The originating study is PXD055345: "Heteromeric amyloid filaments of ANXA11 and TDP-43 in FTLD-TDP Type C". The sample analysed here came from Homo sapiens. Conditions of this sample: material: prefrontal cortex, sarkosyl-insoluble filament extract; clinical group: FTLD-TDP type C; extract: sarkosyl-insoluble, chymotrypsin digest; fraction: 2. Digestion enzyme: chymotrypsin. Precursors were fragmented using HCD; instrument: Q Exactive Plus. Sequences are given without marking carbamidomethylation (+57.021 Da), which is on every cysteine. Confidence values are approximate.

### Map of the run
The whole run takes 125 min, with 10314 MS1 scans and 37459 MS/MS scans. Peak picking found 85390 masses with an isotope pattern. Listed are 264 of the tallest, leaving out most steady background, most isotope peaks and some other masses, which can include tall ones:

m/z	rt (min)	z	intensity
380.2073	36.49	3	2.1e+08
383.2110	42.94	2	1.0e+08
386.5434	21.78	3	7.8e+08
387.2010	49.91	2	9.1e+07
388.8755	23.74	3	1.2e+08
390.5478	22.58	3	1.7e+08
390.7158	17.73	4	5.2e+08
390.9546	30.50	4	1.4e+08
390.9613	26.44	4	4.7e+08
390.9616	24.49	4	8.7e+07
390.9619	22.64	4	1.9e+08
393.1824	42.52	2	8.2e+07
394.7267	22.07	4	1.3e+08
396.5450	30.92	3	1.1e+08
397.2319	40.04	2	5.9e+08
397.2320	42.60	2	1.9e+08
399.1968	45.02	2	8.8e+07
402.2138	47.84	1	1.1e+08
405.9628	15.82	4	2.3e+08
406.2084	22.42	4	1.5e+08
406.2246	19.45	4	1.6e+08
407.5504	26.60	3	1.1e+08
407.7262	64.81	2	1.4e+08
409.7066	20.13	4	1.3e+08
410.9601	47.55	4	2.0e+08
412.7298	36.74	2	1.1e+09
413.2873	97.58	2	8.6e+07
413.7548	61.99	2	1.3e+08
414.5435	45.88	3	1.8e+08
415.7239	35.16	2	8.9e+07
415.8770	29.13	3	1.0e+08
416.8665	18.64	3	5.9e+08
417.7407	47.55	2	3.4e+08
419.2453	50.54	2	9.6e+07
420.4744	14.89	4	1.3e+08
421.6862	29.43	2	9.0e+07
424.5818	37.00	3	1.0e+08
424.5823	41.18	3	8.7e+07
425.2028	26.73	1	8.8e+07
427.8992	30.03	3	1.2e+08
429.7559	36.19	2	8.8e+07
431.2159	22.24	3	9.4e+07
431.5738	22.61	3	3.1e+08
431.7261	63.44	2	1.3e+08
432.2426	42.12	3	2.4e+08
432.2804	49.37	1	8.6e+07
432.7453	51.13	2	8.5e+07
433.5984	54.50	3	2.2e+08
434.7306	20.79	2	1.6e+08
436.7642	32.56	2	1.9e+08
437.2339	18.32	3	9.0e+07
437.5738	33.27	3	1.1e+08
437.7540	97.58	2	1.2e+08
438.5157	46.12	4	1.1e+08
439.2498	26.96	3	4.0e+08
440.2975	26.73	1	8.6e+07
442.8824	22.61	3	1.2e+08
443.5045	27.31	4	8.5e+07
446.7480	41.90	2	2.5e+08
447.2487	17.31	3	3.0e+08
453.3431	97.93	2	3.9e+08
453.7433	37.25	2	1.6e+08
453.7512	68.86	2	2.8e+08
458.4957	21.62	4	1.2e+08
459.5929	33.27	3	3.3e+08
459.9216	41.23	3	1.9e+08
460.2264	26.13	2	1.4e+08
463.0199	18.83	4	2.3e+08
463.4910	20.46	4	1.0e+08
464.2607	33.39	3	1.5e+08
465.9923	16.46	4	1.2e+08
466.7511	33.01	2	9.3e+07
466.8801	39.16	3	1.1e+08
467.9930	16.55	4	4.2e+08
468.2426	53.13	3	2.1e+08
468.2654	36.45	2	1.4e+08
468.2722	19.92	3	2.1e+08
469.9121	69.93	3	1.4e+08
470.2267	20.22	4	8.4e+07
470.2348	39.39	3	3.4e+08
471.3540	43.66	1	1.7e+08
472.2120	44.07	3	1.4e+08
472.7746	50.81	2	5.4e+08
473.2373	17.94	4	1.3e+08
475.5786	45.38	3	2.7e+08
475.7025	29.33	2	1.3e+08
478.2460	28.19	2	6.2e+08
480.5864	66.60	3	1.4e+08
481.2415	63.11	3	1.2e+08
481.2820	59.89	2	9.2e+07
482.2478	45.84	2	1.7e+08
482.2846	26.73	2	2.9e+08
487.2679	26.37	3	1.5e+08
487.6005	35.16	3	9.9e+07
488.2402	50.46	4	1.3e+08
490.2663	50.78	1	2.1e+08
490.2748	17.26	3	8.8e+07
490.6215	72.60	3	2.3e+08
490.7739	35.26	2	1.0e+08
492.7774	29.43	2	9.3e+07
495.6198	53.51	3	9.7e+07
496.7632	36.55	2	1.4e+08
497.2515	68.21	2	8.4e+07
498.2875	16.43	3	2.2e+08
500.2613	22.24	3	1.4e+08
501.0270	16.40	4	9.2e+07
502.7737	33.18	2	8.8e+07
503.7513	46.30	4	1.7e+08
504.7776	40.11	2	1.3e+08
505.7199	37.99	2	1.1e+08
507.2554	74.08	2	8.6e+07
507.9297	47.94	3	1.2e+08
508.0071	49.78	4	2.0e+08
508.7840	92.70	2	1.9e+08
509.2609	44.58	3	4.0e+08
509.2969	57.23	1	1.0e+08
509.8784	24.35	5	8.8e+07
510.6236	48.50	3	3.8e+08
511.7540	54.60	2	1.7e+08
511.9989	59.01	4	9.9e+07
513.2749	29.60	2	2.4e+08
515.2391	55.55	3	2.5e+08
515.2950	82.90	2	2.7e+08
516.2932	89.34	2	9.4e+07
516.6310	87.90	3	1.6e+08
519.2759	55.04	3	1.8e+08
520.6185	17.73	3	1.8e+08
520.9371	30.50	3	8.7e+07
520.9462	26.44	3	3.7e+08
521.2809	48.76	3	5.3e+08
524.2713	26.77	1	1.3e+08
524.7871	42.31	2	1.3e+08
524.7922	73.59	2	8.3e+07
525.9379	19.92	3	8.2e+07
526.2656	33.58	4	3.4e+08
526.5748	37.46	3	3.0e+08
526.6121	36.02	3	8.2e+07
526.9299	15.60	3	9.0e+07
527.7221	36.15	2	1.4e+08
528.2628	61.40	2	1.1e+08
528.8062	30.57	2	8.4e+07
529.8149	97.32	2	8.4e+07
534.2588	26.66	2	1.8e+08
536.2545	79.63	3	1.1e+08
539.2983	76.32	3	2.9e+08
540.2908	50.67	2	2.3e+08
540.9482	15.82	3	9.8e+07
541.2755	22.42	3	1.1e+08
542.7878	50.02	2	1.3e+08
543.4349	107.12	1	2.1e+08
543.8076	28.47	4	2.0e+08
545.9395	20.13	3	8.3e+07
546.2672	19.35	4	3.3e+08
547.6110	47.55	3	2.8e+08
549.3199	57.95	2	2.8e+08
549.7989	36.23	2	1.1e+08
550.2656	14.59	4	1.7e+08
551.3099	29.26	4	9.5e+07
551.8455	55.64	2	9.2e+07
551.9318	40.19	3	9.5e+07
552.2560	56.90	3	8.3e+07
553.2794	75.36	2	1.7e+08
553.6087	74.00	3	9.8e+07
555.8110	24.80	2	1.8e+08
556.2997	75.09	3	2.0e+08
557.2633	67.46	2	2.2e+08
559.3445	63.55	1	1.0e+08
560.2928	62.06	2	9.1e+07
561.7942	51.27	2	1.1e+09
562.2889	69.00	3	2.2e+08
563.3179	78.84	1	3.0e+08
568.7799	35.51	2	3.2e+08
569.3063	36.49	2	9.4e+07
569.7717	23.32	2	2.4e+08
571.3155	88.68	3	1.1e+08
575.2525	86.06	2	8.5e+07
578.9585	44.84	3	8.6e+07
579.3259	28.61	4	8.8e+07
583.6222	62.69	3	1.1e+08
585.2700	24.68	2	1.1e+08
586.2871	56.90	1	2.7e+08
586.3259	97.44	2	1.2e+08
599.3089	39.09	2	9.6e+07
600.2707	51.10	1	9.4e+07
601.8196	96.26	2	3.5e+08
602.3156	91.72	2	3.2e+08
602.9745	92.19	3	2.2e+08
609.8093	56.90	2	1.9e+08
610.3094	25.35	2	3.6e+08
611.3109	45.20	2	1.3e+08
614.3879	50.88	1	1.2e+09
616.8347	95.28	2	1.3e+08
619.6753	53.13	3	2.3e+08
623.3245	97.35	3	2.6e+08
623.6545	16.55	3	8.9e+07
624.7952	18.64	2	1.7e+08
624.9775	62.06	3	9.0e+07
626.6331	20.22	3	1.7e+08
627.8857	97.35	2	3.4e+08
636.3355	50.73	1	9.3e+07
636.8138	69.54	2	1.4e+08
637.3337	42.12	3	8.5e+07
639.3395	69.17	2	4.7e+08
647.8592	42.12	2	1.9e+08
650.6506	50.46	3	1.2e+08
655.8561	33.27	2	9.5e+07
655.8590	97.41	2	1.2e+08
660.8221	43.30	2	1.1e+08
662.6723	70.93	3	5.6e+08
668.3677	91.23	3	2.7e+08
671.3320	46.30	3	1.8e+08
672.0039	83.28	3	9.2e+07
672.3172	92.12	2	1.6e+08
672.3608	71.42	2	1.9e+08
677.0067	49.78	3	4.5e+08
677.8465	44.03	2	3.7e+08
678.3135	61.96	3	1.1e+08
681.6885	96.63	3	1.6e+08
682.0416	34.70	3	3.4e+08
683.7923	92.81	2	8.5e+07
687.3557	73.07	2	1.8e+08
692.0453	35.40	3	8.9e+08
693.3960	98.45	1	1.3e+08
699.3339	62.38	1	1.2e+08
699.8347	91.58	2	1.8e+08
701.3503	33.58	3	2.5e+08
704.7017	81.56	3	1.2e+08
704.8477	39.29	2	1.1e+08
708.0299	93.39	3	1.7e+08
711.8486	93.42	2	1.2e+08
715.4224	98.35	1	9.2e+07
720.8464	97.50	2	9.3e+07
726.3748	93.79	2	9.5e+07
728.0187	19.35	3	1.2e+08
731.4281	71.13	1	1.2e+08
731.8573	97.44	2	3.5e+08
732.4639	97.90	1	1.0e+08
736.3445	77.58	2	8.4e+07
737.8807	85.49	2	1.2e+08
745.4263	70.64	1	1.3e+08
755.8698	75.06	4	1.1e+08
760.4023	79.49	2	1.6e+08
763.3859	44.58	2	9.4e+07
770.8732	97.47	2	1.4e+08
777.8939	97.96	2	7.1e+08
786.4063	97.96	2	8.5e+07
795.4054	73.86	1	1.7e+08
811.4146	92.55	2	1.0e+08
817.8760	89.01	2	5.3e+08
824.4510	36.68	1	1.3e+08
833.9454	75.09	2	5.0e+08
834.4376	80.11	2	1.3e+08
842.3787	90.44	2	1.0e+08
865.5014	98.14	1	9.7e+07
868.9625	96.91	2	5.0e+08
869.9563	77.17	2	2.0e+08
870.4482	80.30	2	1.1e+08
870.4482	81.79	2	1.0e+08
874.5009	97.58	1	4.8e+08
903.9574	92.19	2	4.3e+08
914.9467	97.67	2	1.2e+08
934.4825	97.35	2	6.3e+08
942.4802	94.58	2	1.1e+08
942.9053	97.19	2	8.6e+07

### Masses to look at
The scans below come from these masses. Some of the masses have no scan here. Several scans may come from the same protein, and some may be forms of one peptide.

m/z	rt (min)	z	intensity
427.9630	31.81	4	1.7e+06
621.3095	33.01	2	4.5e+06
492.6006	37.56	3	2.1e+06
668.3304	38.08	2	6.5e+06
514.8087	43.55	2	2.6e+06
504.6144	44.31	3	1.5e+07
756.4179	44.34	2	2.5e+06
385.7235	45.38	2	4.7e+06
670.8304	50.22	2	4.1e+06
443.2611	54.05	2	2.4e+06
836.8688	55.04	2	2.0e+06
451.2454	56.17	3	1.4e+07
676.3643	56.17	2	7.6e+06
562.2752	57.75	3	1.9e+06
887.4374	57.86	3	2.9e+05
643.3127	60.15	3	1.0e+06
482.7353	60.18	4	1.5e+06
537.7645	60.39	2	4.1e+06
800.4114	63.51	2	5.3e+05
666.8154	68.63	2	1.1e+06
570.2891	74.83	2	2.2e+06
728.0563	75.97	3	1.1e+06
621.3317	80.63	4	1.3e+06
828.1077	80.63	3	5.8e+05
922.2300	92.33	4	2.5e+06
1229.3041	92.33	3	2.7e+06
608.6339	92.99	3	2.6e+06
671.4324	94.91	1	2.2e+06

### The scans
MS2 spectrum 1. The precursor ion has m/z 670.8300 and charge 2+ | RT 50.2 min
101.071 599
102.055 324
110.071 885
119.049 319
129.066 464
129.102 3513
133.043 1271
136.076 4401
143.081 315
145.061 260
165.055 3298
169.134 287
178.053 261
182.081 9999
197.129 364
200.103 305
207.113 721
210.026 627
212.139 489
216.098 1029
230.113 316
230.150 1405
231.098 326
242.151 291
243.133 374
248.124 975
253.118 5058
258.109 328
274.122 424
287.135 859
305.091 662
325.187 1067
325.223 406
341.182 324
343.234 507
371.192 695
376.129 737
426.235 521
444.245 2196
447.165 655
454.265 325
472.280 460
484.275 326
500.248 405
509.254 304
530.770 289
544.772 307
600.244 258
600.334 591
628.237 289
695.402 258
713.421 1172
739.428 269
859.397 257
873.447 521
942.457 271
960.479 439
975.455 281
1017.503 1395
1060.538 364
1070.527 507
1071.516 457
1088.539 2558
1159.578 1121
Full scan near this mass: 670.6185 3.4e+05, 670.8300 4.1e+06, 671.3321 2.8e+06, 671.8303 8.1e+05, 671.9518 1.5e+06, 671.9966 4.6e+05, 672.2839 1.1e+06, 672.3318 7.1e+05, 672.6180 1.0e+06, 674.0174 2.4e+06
Assigned peaks:
mz,ion
182.081,y1+
253.118,y2+
628.237,y6+
230.150,b2+
343.234,b3+
472.280,b4+
600.334,b5+
713.421,b6+
873.447,b7+
960.479,b8+
1017.503,b9+
509.254,b9++
1088.539,b10+
544.772,b10++
1159.578,b11+
212.139,b2-H2O+
325.223,b3-H2O+
454.265,b4-H2O+
695.402,b6-H2O+
500.248,b9-H2O++
1070.527,b10-H2O+
1071.516,b10-NH3+
1060.538,a10+
129.066,GA internal
143.081,AA internal
145.061,SG internal
200.103,GAA internal
216.098,SGA internal
230.113,EQ-CO internal
242.151,QL internal
243.133,IE internal
258.109,EQ internal
274.122,LC internal
287.135,SGAA internal
305.091,CSG internal
371.192,IEQ internal
376.129,CSGA internal
484.275,IEQL internal
101.071,immonium Q
102.055,immonium E
133.043,immonium C(cam)
136.076,immonium Y
Peptide matches:
#1 TKIEQLCSGAAY | 99%
Source protein: Microtubule-associated protein RP/EB family member 3 (MAPRE3, Q9UPY8) (or a close relative)

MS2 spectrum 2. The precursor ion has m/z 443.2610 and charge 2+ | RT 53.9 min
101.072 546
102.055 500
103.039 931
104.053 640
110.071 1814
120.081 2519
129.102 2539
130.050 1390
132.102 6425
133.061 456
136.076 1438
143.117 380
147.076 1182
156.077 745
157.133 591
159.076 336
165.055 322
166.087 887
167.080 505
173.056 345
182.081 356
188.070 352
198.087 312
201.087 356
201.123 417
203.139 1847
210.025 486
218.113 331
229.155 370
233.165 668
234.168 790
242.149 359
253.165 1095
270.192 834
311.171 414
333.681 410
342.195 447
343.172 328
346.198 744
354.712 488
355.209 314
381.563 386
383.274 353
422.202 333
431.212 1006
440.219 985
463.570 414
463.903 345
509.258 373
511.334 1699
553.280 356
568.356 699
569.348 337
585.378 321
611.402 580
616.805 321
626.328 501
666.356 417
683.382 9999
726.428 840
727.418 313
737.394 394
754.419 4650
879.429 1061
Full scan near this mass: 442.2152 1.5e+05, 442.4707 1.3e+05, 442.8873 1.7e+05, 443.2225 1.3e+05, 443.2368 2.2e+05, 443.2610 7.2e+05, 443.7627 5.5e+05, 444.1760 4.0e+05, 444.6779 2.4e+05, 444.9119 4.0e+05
Assigned peaks:
mz,ion
132.102,y1+
203.139,y2+
270.192,b2+
383.274,b3+
511.334,b4+
568.356,b5+
683.382,b6+
342.195,b6++
754.419,b7+
253.165,b2-NH3+
666.356,b6-NH3+
333.681,b6-NH3++
737.394,b7-NH3+
726.428,a7+
173.056,GD internal
242.149,LQ internal
101.072,immonium Q
Peptide matches:
#1 LRLQGDAL | 95%
Source protein: Sarcosine dehydrogenase, mitochondrial (SARDH, Q9UL12)

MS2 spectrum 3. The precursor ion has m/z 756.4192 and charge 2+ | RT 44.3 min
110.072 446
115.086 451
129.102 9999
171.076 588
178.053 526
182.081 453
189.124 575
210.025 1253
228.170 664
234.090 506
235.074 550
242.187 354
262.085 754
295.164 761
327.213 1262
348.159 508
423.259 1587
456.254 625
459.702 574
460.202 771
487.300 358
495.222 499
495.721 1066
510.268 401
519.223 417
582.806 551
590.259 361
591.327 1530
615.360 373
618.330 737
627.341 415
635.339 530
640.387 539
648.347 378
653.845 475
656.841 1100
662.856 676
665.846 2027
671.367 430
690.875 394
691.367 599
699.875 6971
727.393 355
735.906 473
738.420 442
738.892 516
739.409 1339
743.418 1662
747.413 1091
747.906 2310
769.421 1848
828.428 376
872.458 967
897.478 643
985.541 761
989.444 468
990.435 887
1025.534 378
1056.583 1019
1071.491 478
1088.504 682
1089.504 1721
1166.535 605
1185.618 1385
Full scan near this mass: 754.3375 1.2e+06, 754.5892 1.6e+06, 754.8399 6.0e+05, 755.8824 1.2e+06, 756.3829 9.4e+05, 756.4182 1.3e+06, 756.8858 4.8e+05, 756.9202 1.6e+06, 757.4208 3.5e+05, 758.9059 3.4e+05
Assigned peaks:
mz,ion
189.124,y2+
487.300,y5+
615.360,y6+
743.418,y7+
872.458,y8+
985.541,y9+
1056.583,y10+
1185.618,y11+
671.367,y12++
699.875,y13++
327.213,b3+
456.254,b4+
640.387,b6+
769.421,b7+
897.478,b8+
1025.534,b9+
591.327,b10++
690.875,b13++
662.856,y12-NH3++
691.367,y13-NH3++
510.268,b5-NH3+
582.806,b10-NH3++
618.330,b11-NH3++
653.845,b12-NH3++
747.413,parent-H2O++
747.906,parent-NH3++
Peptide matches:
#1 LGREALEQQRAAGL | 99%
Source protein: Sarcosine dehydrogenase, mitochondrial (SARDH, Q9UL12)
Likely interfering peptide: CTKEAAQEAVKLY/2 at m/z 755.88, with y1+ 182.081, b2+ 262.085, y2+ 295.164, y3+ 423.259, b4+ 519.223, b5+ 590.259, b10+ 1088.504

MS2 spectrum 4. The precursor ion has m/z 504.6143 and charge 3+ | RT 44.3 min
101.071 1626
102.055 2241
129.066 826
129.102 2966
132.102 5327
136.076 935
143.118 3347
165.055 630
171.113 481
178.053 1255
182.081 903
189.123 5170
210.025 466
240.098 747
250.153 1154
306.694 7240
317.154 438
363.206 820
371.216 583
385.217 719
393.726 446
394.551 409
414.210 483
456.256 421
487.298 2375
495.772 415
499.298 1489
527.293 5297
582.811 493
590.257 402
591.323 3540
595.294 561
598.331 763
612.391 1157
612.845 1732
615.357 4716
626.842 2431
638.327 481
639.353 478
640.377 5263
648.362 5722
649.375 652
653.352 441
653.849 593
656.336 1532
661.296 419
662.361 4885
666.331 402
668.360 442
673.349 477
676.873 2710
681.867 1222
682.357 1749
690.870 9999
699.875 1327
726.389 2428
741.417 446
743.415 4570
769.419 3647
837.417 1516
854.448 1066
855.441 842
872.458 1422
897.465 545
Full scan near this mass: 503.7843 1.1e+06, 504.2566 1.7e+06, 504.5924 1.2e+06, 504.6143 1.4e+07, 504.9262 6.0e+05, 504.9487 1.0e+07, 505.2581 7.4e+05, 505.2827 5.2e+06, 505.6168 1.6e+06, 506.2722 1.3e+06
Same neutral mass as scan 3, at another charge and at about the same time. Recurring here: scan 3's b10++, b13++, y2+, y5+, y6+, y7+, y8+ and y13++.
Assigned peaks:
mz,ion
132.102,y1+
189.123,y2+
487.298,y5+
615.357,y6+
743.415,y7+
872.458,y8+
699.875,y13++
171.113,b2+
456.256,b4+
527.293,b5+
640.377,b6+
769.419,b7+
385.217,b7++
591.323,b10++
626.842,b11++
662.361,b12++
690.870,b13++
598.331,y6-NH3+
726.389,y7-NH3+
854.448,y8-H2O+
582.811,b10-NH3++
653.352,b12-H2O++
653.849,b12-NH3++
681.867,b13-H2O++
682.357,b13-NH3++
143.118,a2+
499.298,a5+
129.066,AG internal
414.210,GREA internal
101.071,immonium Q
102.055,immonium E
Peptide matches:
#1 LGREALEQQRAAGL | 99%
Source protein: Sarcosine dehydrogenase, mitochondrial (SARDH, Q9UL12)

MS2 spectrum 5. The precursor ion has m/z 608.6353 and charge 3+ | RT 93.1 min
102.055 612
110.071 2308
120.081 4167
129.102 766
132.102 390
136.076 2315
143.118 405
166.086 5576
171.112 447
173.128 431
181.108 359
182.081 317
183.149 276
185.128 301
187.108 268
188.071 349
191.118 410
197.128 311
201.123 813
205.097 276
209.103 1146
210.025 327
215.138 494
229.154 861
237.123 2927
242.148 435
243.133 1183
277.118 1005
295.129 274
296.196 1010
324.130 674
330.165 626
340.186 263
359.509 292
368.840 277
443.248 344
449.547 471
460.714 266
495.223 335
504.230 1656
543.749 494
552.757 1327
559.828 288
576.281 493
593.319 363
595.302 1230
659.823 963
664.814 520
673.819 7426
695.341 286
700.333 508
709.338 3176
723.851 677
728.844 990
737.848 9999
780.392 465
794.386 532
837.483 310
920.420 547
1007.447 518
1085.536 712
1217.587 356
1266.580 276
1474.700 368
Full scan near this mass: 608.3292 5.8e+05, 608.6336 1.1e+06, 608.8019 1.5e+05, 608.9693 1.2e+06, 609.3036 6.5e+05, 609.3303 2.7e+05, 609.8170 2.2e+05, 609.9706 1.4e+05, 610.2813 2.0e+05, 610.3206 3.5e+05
Assigned peaks:
mz,ion
166.086,y1+
237.123,y2+
209.103,b2+
324.130,b3+
593.319,b5+
920.420,b8+
460.714,b8++
1007.447,b9+
504.230,b9++
552.757,b10++
1217.587,b11+
673.819,b12++
709.338,b13++
1474.700,b14+
737.848,b14++
794.386,b15++
495.223,b9-H2O++
543.749,b10-H2O++
664.814,b12-H2O++
700.333,b13-H2O++
728.844,b14-H2O++
181.108,a2+
143.118,GL-CO internal
171.112,GL internal
185.128,LA internal
215.138,LE-CO internal
242.148,AGL internal
243.133,LE internal
340.186,PLE internal
102.055,immonium E
110.071,immonium H
120.081,immonium F
Peptide matches:
#1 HADLRPDDSPLEAGLAF | 99%
Source protein: Sarcosine dehydrogenase, mitochondrial (SARDH, Q9UL12)

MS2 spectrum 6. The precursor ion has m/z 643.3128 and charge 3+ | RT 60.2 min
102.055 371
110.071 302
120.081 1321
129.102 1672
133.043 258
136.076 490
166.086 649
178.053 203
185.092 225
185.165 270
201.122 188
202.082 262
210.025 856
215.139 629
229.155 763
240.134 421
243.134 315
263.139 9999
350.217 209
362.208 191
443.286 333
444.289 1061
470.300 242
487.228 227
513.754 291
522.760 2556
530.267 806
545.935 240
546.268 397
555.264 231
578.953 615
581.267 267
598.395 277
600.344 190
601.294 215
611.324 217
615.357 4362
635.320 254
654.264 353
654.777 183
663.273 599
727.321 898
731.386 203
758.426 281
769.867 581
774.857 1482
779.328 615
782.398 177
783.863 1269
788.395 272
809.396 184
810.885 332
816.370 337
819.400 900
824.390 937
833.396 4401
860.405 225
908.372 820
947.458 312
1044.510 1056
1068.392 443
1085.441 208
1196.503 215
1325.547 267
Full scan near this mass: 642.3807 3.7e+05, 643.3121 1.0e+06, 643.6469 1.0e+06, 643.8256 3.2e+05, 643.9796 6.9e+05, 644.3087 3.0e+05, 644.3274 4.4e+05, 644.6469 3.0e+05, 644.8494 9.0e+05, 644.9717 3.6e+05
Assigned peaks:
mz,ion
166.086,y1+
263.139,y2+
362.208,y3+
202.082,b2+
487.228,b4+
779.328,b6+
908.372,b7+
1068.392,b8+
1196.503,b9+
1325.547,b10+
663.273,b10++
727.321,b11++
783.863,b12++
833.396,b13++
654.264,b10-H2O++
774.857,b12-H2O++
824.390,b13-H2O++
470.300,EKLV internal
546.268,CKEK internal
102.055,immonium E
120.081,immonium F
133.043,immonium C(cam)
136.076,immonium Y
Peptide matches:
#1 SNERYEECKEKLVPF | 99%
Source protein: Eukaryotic peptide chain release factor GTP-binding subunit ERF3A (GSPT1, P15170)

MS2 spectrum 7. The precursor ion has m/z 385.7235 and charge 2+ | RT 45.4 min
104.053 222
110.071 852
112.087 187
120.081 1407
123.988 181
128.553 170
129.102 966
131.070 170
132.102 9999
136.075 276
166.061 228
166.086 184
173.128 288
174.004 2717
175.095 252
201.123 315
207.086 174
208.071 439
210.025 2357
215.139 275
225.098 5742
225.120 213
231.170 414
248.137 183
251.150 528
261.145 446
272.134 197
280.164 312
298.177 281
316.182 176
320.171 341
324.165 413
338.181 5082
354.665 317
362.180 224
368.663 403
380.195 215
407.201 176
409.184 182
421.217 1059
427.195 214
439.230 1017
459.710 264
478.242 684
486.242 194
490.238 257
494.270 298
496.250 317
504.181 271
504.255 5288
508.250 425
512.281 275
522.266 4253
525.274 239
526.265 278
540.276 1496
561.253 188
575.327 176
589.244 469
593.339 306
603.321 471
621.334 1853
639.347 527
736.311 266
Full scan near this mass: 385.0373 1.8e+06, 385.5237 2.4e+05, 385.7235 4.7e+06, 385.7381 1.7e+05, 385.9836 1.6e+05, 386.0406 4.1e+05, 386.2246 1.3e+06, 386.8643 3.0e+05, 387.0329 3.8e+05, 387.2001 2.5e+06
Assigned peaks:
mz,ion
132.102,y1+
231.170,y2+
225.098,b2+
338.181,b3+
439.230,b4+
540.276,b5+
639.347,b6+
207.086,b2-H2O+
421.217,b4-H2O+
522.266,b5-H2O+
621.334,b6-H2O+
512.281,a5+
173.128,TV-CO internal
201.123,TV internal
215.139,IT internal
251.150,HI internal
110.071,immonium H
Peptide matches:
#1 SHITTVL | 85%
Source protein: Sarcosine dehydrogenase, mitochondrial (SARDH, Q9UL12)

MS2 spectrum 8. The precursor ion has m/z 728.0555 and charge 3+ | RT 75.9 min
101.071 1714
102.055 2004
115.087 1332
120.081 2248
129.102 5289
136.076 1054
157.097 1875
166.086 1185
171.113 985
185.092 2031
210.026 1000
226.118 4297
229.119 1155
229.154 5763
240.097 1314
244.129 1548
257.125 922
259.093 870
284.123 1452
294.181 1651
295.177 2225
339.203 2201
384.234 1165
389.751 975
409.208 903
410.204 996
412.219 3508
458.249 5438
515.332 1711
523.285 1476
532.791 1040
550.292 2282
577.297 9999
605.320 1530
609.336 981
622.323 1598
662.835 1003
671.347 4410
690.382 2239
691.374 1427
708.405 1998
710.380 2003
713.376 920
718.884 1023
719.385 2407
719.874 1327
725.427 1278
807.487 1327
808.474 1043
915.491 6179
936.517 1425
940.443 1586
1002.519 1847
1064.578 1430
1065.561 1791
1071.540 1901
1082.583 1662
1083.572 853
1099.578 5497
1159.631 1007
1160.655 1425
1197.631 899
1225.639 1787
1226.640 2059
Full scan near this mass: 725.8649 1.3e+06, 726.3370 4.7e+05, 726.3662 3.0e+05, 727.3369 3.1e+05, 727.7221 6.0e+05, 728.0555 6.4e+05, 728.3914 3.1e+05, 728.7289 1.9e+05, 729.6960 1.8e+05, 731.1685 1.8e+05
Assigned peaks:
mz,ion
166.086,y1+
294.181,y2+
409.208,y3+
577.297,y5+
690.382,y6+
915.491,y8+
458.249,y8++
1002.519,y9+
1099.578,y10+
550.292,y10++
257.125,b2+
725.427,b6+
1082.583,b9+
240.097,b2-NH3+
609.336,b5-NH3+
708.405,b6-NH3+
936.517,b8-NH3+
1064.578,b9-H2O+
1065.561,b9-NH3+
532.791,b9-H2O++
101.071,a1+
157.097,PS-CO internal
185.092,PS internal
226.118,PQ internal
229.119,VE internal
244.129,DK internal
259.093,EE internal
284.123,PAD internal
339.203,PQL internal
410.204,PSPQ internal
412.219,PADK internal
523.285,PSPQL internal
622.323,PQLPAD internal
102.055,immonium E
120.081,immonium F
Peptide matches:
#1 QQLKQVVEEPSPQLPADKF via the M+1 peak | 99%
Source protein: Dual specificity mitogen-activated protein kinase kinase 6 (MAP2K6, P52564)

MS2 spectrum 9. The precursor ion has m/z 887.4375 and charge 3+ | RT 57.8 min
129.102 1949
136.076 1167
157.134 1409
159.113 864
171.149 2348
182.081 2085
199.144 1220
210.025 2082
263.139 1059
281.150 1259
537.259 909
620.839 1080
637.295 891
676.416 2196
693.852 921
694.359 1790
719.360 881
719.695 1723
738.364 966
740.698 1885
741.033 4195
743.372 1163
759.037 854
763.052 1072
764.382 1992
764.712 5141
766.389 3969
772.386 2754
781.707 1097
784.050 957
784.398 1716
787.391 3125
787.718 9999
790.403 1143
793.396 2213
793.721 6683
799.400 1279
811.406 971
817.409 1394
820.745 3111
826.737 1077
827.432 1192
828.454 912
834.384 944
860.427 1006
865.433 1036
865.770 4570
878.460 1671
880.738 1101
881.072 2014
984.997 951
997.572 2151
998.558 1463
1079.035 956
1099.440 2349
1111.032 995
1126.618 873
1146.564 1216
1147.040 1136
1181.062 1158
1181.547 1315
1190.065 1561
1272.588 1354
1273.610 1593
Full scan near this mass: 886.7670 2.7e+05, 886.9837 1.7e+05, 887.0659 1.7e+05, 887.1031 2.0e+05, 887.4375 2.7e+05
Assigned peaks:
mz,ion
182.081,y1+
281.150,y2+
1272.588,y11+
199.144,b2+
997.572,b9+
1126.618,b10+
620.839,b11++
694.359,b12++
984.997,b17++
1111.032,b19++
1146.564,b20++
1190.065,b21++
263.139,y2-H2O+
1181.062,b21-H2O++
1181.547,b21-NH3++
171.149,a2+
865.770,parent-CH4SO+++
136.076,immonium Y
Peptide matches:
#1 VVTERIEGIQ(+0.98)NM(+15.99)PNVRDHDASVY via the M+1 peak | 50%
#2 VVTERIEGIQN(+0.98)M(+15.99)PNVRDHDASVY via the M+1 peak | 15%
#3 VVTERIEGIQNM(+15.99)PNVRDHDASVY via the M+2 peak | 10%
#4 VVTERIEGIQNM(+15.99)PN(+0.98)VRDHDASVY via the M+1 peak | 10%
Source protein: Sarcosine dehydrogenase, mitochondrial (SARDH, Q9UL12)

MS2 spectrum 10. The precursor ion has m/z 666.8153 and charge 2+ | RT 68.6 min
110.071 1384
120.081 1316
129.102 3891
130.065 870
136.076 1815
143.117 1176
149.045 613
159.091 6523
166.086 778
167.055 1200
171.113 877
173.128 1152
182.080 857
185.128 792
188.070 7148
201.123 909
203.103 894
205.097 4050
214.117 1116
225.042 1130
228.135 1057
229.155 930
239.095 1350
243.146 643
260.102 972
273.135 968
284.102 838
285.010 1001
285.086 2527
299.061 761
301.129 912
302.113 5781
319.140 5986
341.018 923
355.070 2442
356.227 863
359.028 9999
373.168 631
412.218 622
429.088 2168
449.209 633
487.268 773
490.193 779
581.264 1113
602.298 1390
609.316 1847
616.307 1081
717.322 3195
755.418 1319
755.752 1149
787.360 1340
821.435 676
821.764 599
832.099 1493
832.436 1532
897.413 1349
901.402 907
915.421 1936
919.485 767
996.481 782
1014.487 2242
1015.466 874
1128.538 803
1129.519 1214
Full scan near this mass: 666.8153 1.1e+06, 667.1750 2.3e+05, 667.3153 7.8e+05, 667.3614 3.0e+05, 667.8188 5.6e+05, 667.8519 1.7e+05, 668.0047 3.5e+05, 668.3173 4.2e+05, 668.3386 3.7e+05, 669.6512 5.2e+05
Assigned peaks:
mz,ion
205.097,y1+
319.140,y2+
616.307,y5+
228.135,b2+
356.227,b3+
487.268,b4+
602.298,b5+
717.322,b6+
915.421,b8+
1014.487,b9+
1128.538,b10+
301.129,y2-H2O+
302.113,y2-NH3+
897.413,b8-H2O+
449.209,b8-H2O++
996.481,b9-H2O+
412.218,PTVN internal
490.193,KMDD internal
159.091,immonium W
Peptide matches:
#1 INKMDDPTVNW | 99%
Source protein: Eukaryotic peptide chain release factor GTP-binding subunit ERF3A (GSPT1, P15170) (or a close relative)

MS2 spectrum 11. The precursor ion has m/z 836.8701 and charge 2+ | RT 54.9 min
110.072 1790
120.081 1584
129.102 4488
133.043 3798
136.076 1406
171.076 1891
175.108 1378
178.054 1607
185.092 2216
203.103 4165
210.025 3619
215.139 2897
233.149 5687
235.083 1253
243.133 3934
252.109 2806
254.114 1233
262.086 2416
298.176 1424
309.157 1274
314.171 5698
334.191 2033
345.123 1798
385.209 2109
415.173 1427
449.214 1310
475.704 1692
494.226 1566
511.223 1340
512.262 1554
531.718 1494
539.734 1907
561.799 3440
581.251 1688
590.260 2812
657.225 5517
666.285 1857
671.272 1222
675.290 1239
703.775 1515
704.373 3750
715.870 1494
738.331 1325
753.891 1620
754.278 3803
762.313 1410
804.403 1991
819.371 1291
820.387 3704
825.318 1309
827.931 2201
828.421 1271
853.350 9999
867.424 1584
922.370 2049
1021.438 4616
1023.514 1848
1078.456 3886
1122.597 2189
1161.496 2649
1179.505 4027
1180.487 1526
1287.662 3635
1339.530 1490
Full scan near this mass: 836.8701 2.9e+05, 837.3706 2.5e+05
Assigned peaks:
mz,ion
233.149,y2+
494.226,y4+
820.387,y8+
334.191,b3+
449.214,b4+
738.331,b7+
853.350,b8+
475.704,b9++
1021.438,b10+
511.223,b10++
1078.456,b11+
539.734,b11++
1179.505,b12+
590.260,b12++
1339.530,b13+
215.139,y2-H2O+
1161.496,b12-H2O+
581.251,b12-H2O++
762.313,b15-H2O++
110.072,immonium H
133.043,immonium C(cam)
Peptide matches:
#1 VPHDGTMDPAGTCTTL | 99%
Source protein: Sarcosine dehydrogenase, mitochondrial (SARDH, Q9UL12)

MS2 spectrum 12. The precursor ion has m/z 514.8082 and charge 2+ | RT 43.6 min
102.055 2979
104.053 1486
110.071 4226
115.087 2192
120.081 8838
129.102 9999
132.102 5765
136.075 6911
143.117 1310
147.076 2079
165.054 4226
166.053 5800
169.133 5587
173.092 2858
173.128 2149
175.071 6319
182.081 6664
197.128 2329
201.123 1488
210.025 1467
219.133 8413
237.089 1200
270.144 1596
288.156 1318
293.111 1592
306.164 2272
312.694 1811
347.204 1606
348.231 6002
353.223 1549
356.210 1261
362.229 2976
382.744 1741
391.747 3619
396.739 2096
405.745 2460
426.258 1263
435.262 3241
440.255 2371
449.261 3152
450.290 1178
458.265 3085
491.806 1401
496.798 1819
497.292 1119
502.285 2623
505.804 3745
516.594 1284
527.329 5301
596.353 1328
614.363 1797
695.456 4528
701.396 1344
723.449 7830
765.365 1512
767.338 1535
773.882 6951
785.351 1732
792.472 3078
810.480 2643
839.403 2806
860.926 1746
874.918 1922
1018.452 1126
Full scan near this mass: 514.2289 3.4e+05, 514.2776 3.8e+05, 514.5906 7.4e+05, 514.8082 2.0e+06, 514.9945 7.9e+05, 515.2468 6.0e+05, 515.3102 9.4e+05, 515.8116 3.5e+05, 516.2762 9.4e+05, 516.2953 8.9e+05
Assigned peaks:
mz,ion
132.102,y1+
219.133,y2+
306.164,y3+
502.285,y5+
450.290,y8++
527.329,b4+
312.694,b5++
723.449,b6+
362.229,b6++
810.480,b7+
405.745,b7++
449.261,b8++
201.123,y2-H2O+
288.156,y3-H2O+
353.223,b6-H2O++
792.472,b7-H2O+
396.739,b7-H2O++
440.255,b8-H2O++
102.055,a1+
695.456,a6+
505.804,parent-H2O++
Peptide matches:
#1 ERKLPVSSL | 98%
Source protein: Small ribosomal subunit protein mS27 (MRPS27, Q92552)

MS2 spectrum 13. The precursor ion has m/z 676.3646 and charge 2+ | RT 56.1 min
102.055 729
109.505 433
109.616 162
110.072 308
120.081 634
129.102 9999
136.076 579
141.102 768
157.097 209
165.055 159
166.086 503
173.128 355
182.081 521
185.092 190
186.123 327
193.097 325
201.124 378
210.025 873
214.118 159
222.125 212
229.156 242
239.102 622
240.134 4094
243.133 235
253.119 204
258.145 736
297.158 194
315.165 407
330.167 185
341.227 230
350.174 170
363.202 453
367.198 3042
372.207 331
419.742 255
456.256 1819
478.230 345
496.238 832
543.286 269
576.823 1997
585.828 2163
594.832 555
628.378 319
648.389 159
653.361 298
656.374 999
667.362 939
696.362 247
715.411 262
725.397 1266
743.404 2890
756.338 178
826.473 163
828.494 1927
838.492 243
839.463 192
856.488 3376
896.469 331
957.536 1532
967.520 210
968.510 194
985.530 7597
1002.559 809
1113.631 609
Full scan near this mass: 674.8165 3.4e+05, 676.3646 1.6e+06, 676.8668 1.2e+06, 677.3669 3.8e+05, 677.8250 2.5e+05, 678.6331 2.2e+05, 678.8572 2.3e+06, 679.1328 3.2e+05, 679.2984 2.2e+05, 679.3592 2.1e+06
Assigned peaks:
mz,ion
182.081,y1+
239.102,y2+
367.198,y3+
496.238,y4+
696.362,y6+
896.469,y8+
341.227,b3+
456.256,b4+
543.286,b5+
656.374,b6+
743.404,b7+
372.207,b7++
856.488,b8+
985.530,b9+
1113.631,b10+
585.828,b11++
350.174,y3-NH3+
478.230,y4-H2O+
725.397,b7-H2O+
363.202,b7-H2O++
839.463,b8-NH3+
419.742,b8-H2O++
967.520,b9-H2O+
968.510,b9-NH3+
576.823,b11-H2O++
628.378,a6+
715.411,a7+
828.494,a8+
957.536,a9+
667.362,parent-H2O++
173.128,SL-CO internal
186.123,KG internal
201.124,SL internal
240.134,EK-H2O internal
243.133,IE internal
258.145,EK internal
297.158,EKG-H2O internal
315.165,EKG internal
330.167,SIE internal
102.055,immonium E
136.076,immonium Y
Peptide matches:
#1 RAIDSLSIEKGY | 99%
Source protein: Sarcosine dehydrogenase, mitochondrial (SARDH, Q9UL12)

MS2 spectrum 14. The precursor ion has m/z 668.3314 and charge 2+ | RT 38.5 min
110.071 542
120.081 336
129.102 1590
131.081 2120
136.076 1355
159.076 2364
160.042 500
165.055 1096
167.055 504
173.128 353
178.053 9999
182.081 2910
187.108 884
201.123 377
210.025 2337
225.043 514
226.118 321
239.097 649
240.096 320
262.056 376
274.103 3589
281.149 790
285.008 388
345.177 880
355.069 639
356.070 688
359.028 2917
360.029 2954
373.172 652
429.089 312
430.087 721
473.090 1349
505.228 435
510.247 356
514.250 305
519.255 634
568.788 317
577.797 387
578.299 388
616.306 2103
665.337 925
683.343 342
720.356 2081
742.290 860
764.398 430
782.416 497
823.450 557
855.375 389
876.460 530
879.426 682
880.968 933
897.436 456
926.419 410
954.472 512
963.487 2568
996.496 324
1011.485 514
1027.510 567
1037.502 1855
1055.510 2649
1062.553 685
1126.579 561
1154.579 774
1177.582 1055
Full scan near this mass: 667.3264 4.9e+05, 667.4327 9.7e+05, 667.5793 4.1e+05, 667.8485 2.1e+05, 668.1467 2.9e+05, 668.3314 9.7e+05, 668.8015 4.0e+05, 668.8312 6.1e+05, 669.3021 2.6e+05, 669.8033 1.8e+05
Assigned peaks:
mz,ion
182.081,y1+
281.149,y2+
720.356,y7+
876.460,y8+
963.487,y9+
1062.553,y10+
1177.582,y11+
159.076,b2+
274.103,b3+
373.172,b4+
616.306,b6+
1055.510,b11+
1154.579,b12+
577.797,b12++
1037.502,b11-H2O+
519.255,b11-H2O++
568.788,b12-H2O++
131.081,a2+
345.177,a4+
1027.510,a11+
1126.579,a12+
173.128,TV-CO internal
187.108,VS internal
201.123,TV internal
136.076,immonium Y
578.299,b12++ M+1
Peptide matches:
#1 SADVSRPPGSTVY | 98%
Source protein: Sarcosine dehydrogenase, mitochondrial (SARDH, Q9UL12)

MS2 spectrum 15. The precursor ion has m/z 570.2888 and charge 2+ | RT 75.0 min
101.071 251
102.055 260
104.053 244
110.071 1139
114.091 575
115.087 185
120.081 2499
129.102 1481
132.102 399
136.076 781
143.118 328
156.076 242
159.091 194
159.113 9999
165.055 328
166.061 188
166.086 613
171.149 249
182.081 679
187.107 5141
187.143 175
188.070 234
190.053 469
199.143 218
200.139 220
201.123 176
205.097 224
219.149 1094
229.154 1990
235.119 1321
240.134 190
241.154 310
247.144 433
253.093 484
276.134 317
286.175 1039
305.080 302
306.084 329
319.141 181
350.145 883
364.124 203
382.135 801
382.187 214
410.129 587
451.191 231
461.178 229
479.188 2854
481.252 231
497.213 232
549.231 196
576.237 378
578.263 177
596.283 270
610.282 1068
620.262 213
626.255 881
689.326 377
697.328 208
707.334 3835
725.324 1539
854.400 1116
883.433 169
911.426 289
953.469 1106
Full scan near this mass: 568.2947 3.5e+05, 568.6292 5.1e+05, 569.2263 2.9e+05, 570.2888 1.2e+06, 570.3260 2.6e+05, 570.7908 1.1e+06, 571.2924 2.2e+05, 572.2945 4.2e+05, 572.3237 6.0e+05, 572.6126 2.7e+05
Assigned peaks:
mz,ion
132.102,y1+
229.154,y2+
610.282,y5+
707.334,y6+
854.400,y7+
953.469,y8+
187.107,b2+
286.175,b3+
911.426,b8+
114.091,y1-H2O+
689.326,y6-H2O+
159.113,a2+
883.433,a8+
171.149,VV-CO internal
199.143,VV internal
219.149,VF-CO internal
235.119,PH internal
247.144,VF internal
253.093,HD internal
350.145,PHD internal
364.124,HDE-H2O internal
382.135,HDE internal
382.187,FPH internal
479.188,PHDE internal
481.252,VFPH internal
497.213,FPHD internal
576.237,PHDEP internal
102.055,immonium E
110.071,immonium H
120.081,immonium F
Peptide matches:
#1 SVVFPHDEPL | 99%
Source protein: Sarcosine dehydrogenase, mitochondrial (SARDH, Q9UL12)

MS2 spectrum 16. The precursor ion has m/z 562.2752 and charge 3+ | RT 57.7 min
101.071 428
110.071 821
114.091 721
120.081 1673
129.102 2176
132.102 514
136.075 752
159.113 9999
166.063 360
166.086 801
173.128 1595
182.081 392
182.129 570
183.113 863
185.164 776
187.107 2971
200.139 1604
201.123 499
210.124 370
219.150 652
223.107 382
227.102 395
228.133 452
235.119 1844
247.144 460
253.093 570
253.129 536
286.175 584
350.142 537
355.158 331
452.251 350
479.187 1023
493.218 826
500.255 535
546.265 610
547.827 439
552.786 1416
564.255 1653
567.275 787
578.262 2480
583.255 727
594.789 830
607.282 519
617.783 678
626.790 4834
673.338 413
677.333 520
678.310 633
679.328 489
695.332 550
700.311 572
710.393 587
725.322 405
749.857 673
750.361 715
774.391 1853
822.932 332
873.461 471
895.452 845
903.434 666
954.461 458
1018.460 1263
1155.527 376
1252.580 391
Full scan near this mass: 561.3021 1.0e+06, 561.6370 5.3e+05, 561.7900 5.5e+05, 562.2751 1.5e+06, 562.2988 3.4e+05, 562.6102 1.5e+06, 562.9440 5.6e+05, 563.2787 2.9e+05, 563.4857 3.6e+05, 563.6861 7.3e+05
Compared with scan 15, the neutral mass is about 545.24 Da heavier. Shared peaks include scan 15's b2+ and b3+. Shifted by that mass: that scan's y1+ to 677.333 (y6+ here), y2+ to 774.391 (y7+ here), y5+ to 1155.527 (y10+ here), y6+ to 1252.580 (y11+ here).
Assigned peaks:
mz,ion
493.218,y4+
564.255,y5+
677.333,y6+
774.391,y7+
903.434,y8+
1018.460,y9+
1155.527,y10+
578.262,y10++
1252.580,y11+
626.790,y11++
749.857,y13++
187.107,b2+
286.175,b3+
500.255,y5-CH4SO+
710.393,y7-CH4SO+
954.461,y9-CH4SO+
546.265,y10-CH4SO++
594.789,y11-CH4SO++
617.783,y11-H2O++
159.113,a2+
219.150,VF-CO internal
227.102,EP internal
235.119,PH internal
247.144,VF internal
253.093,HD internal
479.187,PHDE internal
110.071,immonium H
120.081,immonium F
750.361,y13++ M+1
Peptide matches:
#1 SVVFPHDEPLAGRNM(+15.99) | 99%
Source protein: Sarcosine dehydrogenase, mitochondrial (SARDH, Q9UL12)

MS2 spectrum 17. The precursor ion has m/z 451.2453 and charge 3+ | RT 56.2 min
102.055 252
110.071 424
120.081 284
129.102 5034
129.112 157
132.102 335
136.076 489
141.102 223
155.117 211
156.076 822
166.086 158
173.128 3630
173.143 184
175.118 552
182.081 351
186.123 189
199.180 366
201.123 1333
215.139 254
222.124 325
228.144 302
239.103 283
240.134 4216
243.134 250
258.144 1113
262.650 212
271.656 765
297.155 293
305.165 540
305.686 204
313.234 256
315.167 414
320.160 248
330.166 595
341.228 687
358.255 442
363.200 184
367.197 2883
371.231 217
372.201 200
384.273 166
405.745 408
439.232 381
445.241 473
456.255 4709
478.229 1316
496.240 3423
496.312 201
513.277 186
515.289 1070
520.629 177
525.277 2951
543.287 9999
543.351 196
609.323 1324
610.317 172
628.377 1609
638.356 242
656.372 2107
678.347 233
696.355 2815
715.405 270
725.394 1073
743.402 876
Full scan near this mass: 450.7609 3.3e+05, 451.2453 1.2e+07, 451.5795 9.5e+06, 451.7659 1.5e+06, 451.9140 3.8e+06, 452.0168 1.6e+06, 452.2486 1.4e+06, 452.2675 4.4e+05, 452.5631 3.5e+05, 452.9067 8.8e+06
The same neutral mass as scan 13, in a different charge state and at about the same time. Recurring here: scan 13's b6+, b7+, b7++, y1+, y2+, y3+, y4+ and y6+.
Assigned peaks:
mz,ion
182.081,y1+
239.103,y2+
367.197,y3+
496.240,y4+
609.323,y5+
305.165,y5++
696.355,y6+
228.144,b2+
341.228,b3+
456.255,b4+
543.287,b5+
656.372,b6+
743.402,b7+
372.201,b7++
478.229,y4-H2O+
678.347,y6-H2O+
439.232,b4-NH3+
525.277,b5-H2O+
638.356,b6-H2O+
725.394,b7-H2O+
363.200,b7-H2O++
129.112,a1+
313.234,a3+
515.289,a5+
628.377,a6+
715.405,a7+
445.241,parent-H2O+++
173.128,SL-CO internal
186.123,KG internal
201.123,SL internal
215.139,IE-CO internal
240.134,EK-H2O internal
243.134,IE internal
258.144,EK internal
297.155,EKG-H2O internal
315.167,EKG internal
330.166,SIE internal
371.231,IEK internal
102.055,immonium E
136.076,immonium Y
Peptide matches:
#1 RAIDSLSIEKGY | 99%
Source protein: Sarcosine dehydrogenase, mitochondrial (SARDH, Q9UL12)

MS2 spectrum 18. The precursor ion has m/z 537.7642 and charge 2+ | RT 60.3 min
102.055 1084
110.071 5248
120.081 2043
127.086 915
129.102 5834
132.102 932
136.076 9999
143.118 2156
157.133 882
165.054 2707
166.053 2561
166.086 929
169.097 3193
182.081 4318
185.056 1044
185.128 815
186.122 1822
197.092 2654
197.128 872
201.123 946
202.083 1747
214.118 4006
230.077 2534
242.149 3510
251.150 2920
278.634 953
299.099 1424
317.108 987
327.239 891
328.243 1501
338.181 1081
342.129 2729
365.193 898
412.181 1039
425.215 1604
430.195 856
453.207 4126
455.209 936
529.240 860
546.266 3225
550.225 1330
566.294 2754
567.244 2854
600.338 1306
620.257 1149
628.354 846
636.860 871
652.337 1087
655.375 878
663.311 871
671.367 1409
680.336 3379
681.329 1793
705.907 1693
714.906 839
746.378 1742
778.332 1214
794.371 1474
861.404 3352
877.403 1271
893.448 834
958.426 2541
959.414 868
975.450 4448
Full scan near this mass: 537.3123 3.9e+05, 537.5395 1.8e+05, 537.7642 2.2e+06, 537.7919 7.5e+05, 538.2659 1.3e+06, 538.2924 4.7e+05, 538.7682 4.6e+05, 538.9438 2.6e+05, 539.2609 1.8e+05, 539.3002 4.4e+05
Assigned peaks:
mz,ion
182.081,y1+
546.266,y4+
746.378,y6+
861.404,y7+
975.450,y8+
214.118,b2+
893.448,b8+
529.240,y4-NH3+
958.426,y8-NH3+
197.092,b2-NH3+
186.122,a2+
299.099,NDS-H2O internal
317.108,NDS internal
338.181,SLH internal
365.193,HLN internal
430.195,NDSL internal
453.207,DSLH internal
110.071,immonium H
136.076,immonium Y
Peptide matches:
#1 VNDSLHLNY | 99%
Source protein: Microtubule-associated protein RP/EB family member 3 (MAPRE3, Q9UPY8)

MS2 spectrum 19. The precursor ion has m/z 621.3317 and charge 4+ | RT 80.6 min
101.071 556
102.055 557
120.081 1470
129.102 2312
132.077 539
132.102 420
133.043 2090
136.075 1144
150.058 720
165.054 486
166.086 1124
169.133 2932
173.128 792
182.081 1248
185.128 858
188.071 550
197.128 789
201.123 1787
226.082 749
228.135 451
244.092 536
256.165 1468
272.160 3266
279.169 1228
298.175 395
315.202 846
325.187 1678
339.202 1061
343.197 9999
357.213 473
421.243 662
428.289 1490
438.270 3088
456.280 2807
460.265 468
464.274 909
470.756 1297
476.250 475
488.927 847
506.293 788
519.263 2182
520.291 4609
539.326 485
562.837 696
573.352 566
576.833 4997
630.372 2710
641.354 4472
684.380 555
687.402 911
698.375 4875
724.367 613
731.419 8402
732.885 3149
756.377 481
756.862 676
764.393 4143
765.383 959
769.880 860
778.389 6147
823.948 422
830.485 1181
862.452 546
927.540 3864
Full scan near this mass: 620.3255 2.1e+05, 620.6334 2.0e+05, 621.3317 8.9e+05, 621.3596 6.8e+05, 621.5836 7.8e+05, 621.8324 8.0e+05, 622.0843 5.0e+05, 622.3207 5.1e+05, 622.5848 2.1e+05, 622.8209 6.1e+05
Assigned peaks:
mz,ion
460.265,y3+
573.352,y4+
630.372,y5+
731.419,y6+
830.485,y7+
927.540,y8+
464.274,y8++
470.756,b10++
520.291,b11++
576.833,b12++
641.354,b13++
698.375,b14++
778.389,b15++
519.263,b15+++
862.452,y15-H2O++
769.880,b15-NH3++
169.133,PV-CO internal
173.128,VT-CO internal
197.128,PV internal
201.123,VT internal
226.082,EN-H2O internal
228.135,QV internal
244.092,EN internal
272.160,TGI internal
298.175,PVT internal
101.071,immonium Q
102.055,immonium E
133.043,immonium C(cam)
Peptide matches:
#1 ARAASARGAQVIENCPVTGIRVW | 99%
Source protein: Sarcosine dehydrogenase, mitochondrial (SARDH, Q9UL12)

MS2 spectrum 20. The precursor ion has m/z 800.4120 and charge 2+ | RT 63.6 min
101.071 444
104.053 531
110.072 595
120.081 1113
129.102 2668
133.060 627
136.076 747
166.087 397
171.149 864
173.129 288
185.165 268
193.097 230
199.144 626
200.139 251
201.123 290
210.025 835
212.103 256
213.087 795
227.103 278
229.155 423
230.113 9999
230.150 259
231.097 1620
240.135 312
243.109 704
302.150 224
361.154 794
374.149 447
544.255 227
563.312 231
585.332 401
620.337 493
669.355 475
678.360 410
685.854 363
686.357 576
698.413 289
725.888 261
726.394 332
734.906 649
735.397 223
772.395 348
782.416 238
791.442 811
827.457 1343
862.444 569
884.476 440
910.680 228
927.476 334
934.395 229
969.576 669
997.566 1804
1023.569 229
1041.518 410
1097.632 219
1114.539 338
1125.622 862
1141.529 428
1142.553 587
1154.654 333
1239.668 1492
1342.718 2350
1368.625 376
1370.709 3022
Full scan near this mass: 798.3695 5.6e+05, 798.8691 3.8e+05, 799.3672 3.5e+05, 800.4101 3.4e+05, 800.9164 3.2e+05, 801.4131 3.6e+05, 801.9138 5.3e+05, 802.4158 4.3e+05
Assigned peaks:
mz,ion
133.060,y1+
230.113,y2+
361.154,y3+
199.144,b2+
585.332,b5+
698.413,b6+
827.457,b7+
884.476,b8+
997.566,b9+
1125.622,b10+
563.312,b10++
1239.668,b11+
620.337,b11++
1370.709,b12+
685.854,b12++
212.103,y2-H2O+
213.087,y2-NH3+
171.149,a2+
969.576,a9+
1097.632,a10+
1342.718,a12+
173.129,VT-CO internal
201.123,VT internal
231.097,TE internal
243.109,QN internal
374.149,QNM internal
101.071,immonium Q
104.053,immonium M
686.357,b12++ M+1
Peptide matches:
#1 VVTERIEGIQNMPN | 99%
Source protein: Sarcosine dehydrogenase, mitochondrial (SARDH, Q9UL12)

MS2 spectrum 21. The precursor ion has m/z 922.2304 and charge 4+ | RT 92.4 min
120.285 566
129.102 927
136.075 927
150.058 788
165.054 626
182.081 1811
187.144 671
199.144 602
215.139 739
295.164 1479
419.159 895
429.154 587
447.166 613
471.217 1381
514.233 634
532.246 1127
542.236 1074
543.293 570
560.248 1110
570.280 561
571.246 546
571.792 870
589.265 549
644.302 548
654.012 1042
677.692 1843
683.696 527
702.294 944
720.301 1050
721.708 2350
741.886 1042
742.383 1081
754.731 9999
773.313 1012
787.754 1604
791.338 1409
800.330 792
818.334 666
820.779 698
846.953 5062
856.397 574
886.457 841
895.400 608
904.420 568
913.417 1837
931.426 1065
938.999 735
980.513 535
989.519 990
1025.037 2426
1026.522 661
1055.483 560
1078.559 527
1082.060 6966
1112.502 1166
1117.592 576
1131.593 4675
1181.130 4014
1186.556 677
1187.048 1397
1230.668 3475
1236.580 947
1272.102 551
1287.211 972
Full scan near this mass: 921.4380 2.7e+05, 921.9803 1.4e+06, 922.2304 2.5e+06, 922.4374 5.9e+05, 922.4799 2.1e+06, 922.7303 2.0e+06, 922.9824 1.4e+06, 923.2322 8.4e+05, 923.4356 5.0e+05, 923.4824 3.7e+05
Assigned peaks:
mz,ion
182.081,y1+
295.164,y2+
1055.483,y10+
1112.502,y11+
886.457,b9+
571.792,b12++
741.886,b15++
846.953,b17++
938.999,b19++
989.519,b20++
1025.037,b21++
683.696,b21+++
1082.060,b22++
721.708,b22+++
1131.593,b23++
754.731,b23+++
1181.130,b24++
787.754,b24+++
1230.668,b25++
820.779,b25+++
1287.211,b26++
980.513,b20-H2O++
187.144,TL-CO internal
199.144,VV internal
215.139,TL internal
447.166,GCQT internal
471.217,PSTAN internal
136.075,immonium Y
742.383,b15++ M+1
Peptide matches:
#1 KEGQGTSVVAQGPSRPLPSTANVVVIGGGSLGCQTLY via the M+1 peak | 90%
Source protein: Sarcosine dehydrogenase, mitochondrial (SARDH, Q9UL12)

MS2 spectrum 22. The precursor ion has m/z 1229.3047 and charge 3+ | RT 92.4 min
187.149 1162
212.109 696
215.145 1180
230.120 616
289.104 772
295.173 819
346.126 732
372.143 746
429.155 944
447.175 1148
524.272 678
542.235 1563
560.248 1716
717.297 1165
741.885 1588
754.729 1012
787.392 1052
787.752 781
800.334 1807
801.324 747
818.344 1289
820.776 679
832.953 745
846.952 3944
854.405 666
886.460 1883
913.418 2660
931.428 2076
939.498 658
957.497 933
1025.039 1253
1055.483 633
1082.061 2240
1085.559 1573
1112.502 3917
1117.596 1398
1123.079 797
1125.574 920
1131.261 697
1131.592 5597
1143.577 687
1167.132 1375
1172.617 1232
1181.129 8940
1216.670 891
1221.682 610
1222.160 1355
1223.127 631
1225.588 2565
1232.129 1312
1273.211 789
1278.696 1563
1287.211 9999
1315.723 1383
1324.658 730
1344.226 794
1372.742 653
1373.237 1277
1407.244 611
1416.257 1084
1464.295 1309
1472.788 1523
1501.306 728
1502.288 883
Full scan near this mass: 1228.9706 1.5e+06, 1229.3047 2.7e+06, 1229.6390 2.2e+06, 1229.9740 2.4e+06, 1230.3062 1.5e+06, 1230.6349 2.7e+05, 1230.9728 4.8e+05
Assigned peaks:
mz,ion
524.272,y4+
854.405,y7+
1055.483,y10+
1112.502,y11+
1225.588,y12+
1324.658,y13+
787.392,b8+
886.460,b9+
957.497,b10+
1085.559,b11+
741.885,b15++
846.952,b17++
1025.039,b21++
1082.061,b22++
1131.592,b23++
1181.129,b24++
1287.211,b26++
1315.723,b27++
1344.226,b28++
1372.742,b29++
1416.257,b30++
1472.788,b31++
1501.306,b32++
939.498,b10-H2O+
1123.079,b23-NH3++
1172.617,b24-NH3++
1222.160,b25-NH3++
1278.696,b26-NH3++
1407.244,b30-H2O++
1464.295,b31-NH3++
1373.237,b29++ M+1
Peptide matches:
#1 KEGQGTSVVAQGPSRPLPSTANVVVIGGGSLGCQTLY via the M+1 peak | 99%
Source protein: Sarcosine dehydrogenase, mitochondrial (SARDH, Q9UL12)

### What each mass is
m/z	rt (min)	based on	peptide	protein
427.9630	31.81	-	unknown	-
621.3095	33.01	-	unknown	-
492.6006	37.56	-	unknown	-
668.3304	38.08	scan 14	SADVSRPPGSTVY	SARDH
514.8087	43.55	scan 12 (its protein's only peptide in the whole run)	ERKLPVSSL	MRPS27 (rests on one peptide)
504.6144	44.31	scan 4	LGREALEQQRAAGL	SARDH
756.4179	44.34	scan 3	LGREALEQQRAAGL	SARDH
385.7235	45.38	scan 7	SHITTVL	SARDH
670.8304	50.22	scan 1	TKIEQLCSGAAY	MAPRE3 (or a close relative)
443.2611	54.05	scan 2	LRLQGDAL	SARDH
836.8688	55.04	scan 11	VPHDGTMDPAGTCTTL	SARDH
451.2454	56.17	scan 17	RAIDSLSIEKGY	SARDH
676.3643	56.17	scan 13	RAIDSLSIEKGY	SARDH
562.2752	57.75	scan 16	SVVFPHDEPLAGRNM(+15.99)	SARDH
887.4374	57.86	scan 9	VVTERIEGIQ(+0.98)NM(+15.99)PNVRDHDASVY via the M+1 peak (uncertain)	SARDH
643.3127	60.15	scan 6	SNERYEECKEKLVPF	GSPT1
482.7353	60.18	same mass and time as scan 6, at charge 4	SNERYEECKEKLVPF	GSPT1
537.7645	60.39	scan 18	VNDSLHLNY	MAPRE3
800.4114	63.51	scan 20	VVTERIEGIQNMPN	SARDH
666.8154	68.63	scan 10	INKMDDPTVNW	GSPT1 (or a close relative)
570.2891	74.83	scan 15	SVVFPHDEPL	SARDH
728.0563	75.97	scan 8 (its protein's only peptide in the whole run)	QQLKQVVEEPSPQLPADKF via the M+1 peak	MAP2K6 (rests on one peptide)
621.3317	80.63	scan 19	ARAASARGAQVIENCPVTGIRVW	SARDH
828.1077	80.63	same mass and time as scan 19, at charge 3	ARAASARGAQVIENCPVTGIRVW	SARDH
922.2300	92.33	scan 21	KEGQGTSVVAQGPSRPLPSTANVVVIGGGSLGCQTLY via the M+1 peak	SARDH
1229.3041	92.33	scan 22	KEGQGTSVVAQGPSRPLPSTANVVVIGGGSLGCQTLY via the M+1 peak	SARDH
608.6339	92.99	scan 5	HADLRPDDSPLEAGLAF	SARDH
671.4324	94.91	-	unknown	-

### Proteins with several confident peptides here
- Scans 1 and 18: 2 peptides of Microtubule-associated protein RP/EB family member 3 (MAPRE3, Q9UPY8). These scans cover residues 24-44 of its 281 residues. 1 of the peptides could also come from a close relative.
- Scans 2, 3, 4, 5, 7, 9, 11, 13, 14, 15, 16, 17, 19, 20, 21 and 22: 13 peptides of Sarcosine dehydrogenase, mitochondrial (SARDH, Q9UL12). These scans cover residues 47-83, 205-243, 296-326, 469-483, 595-607, 658-664, 766-777, 781-797 and 808-821 of its 918 residues.
- Scans 6 and 10: 2 peptides of Eukaryotic peptide chain release factor GTP-binding subunit ERF3A (GSPT1, P15170). These scans cover residues 219-244 of its 499 residues. 1 of the peptides could also come from a close relative.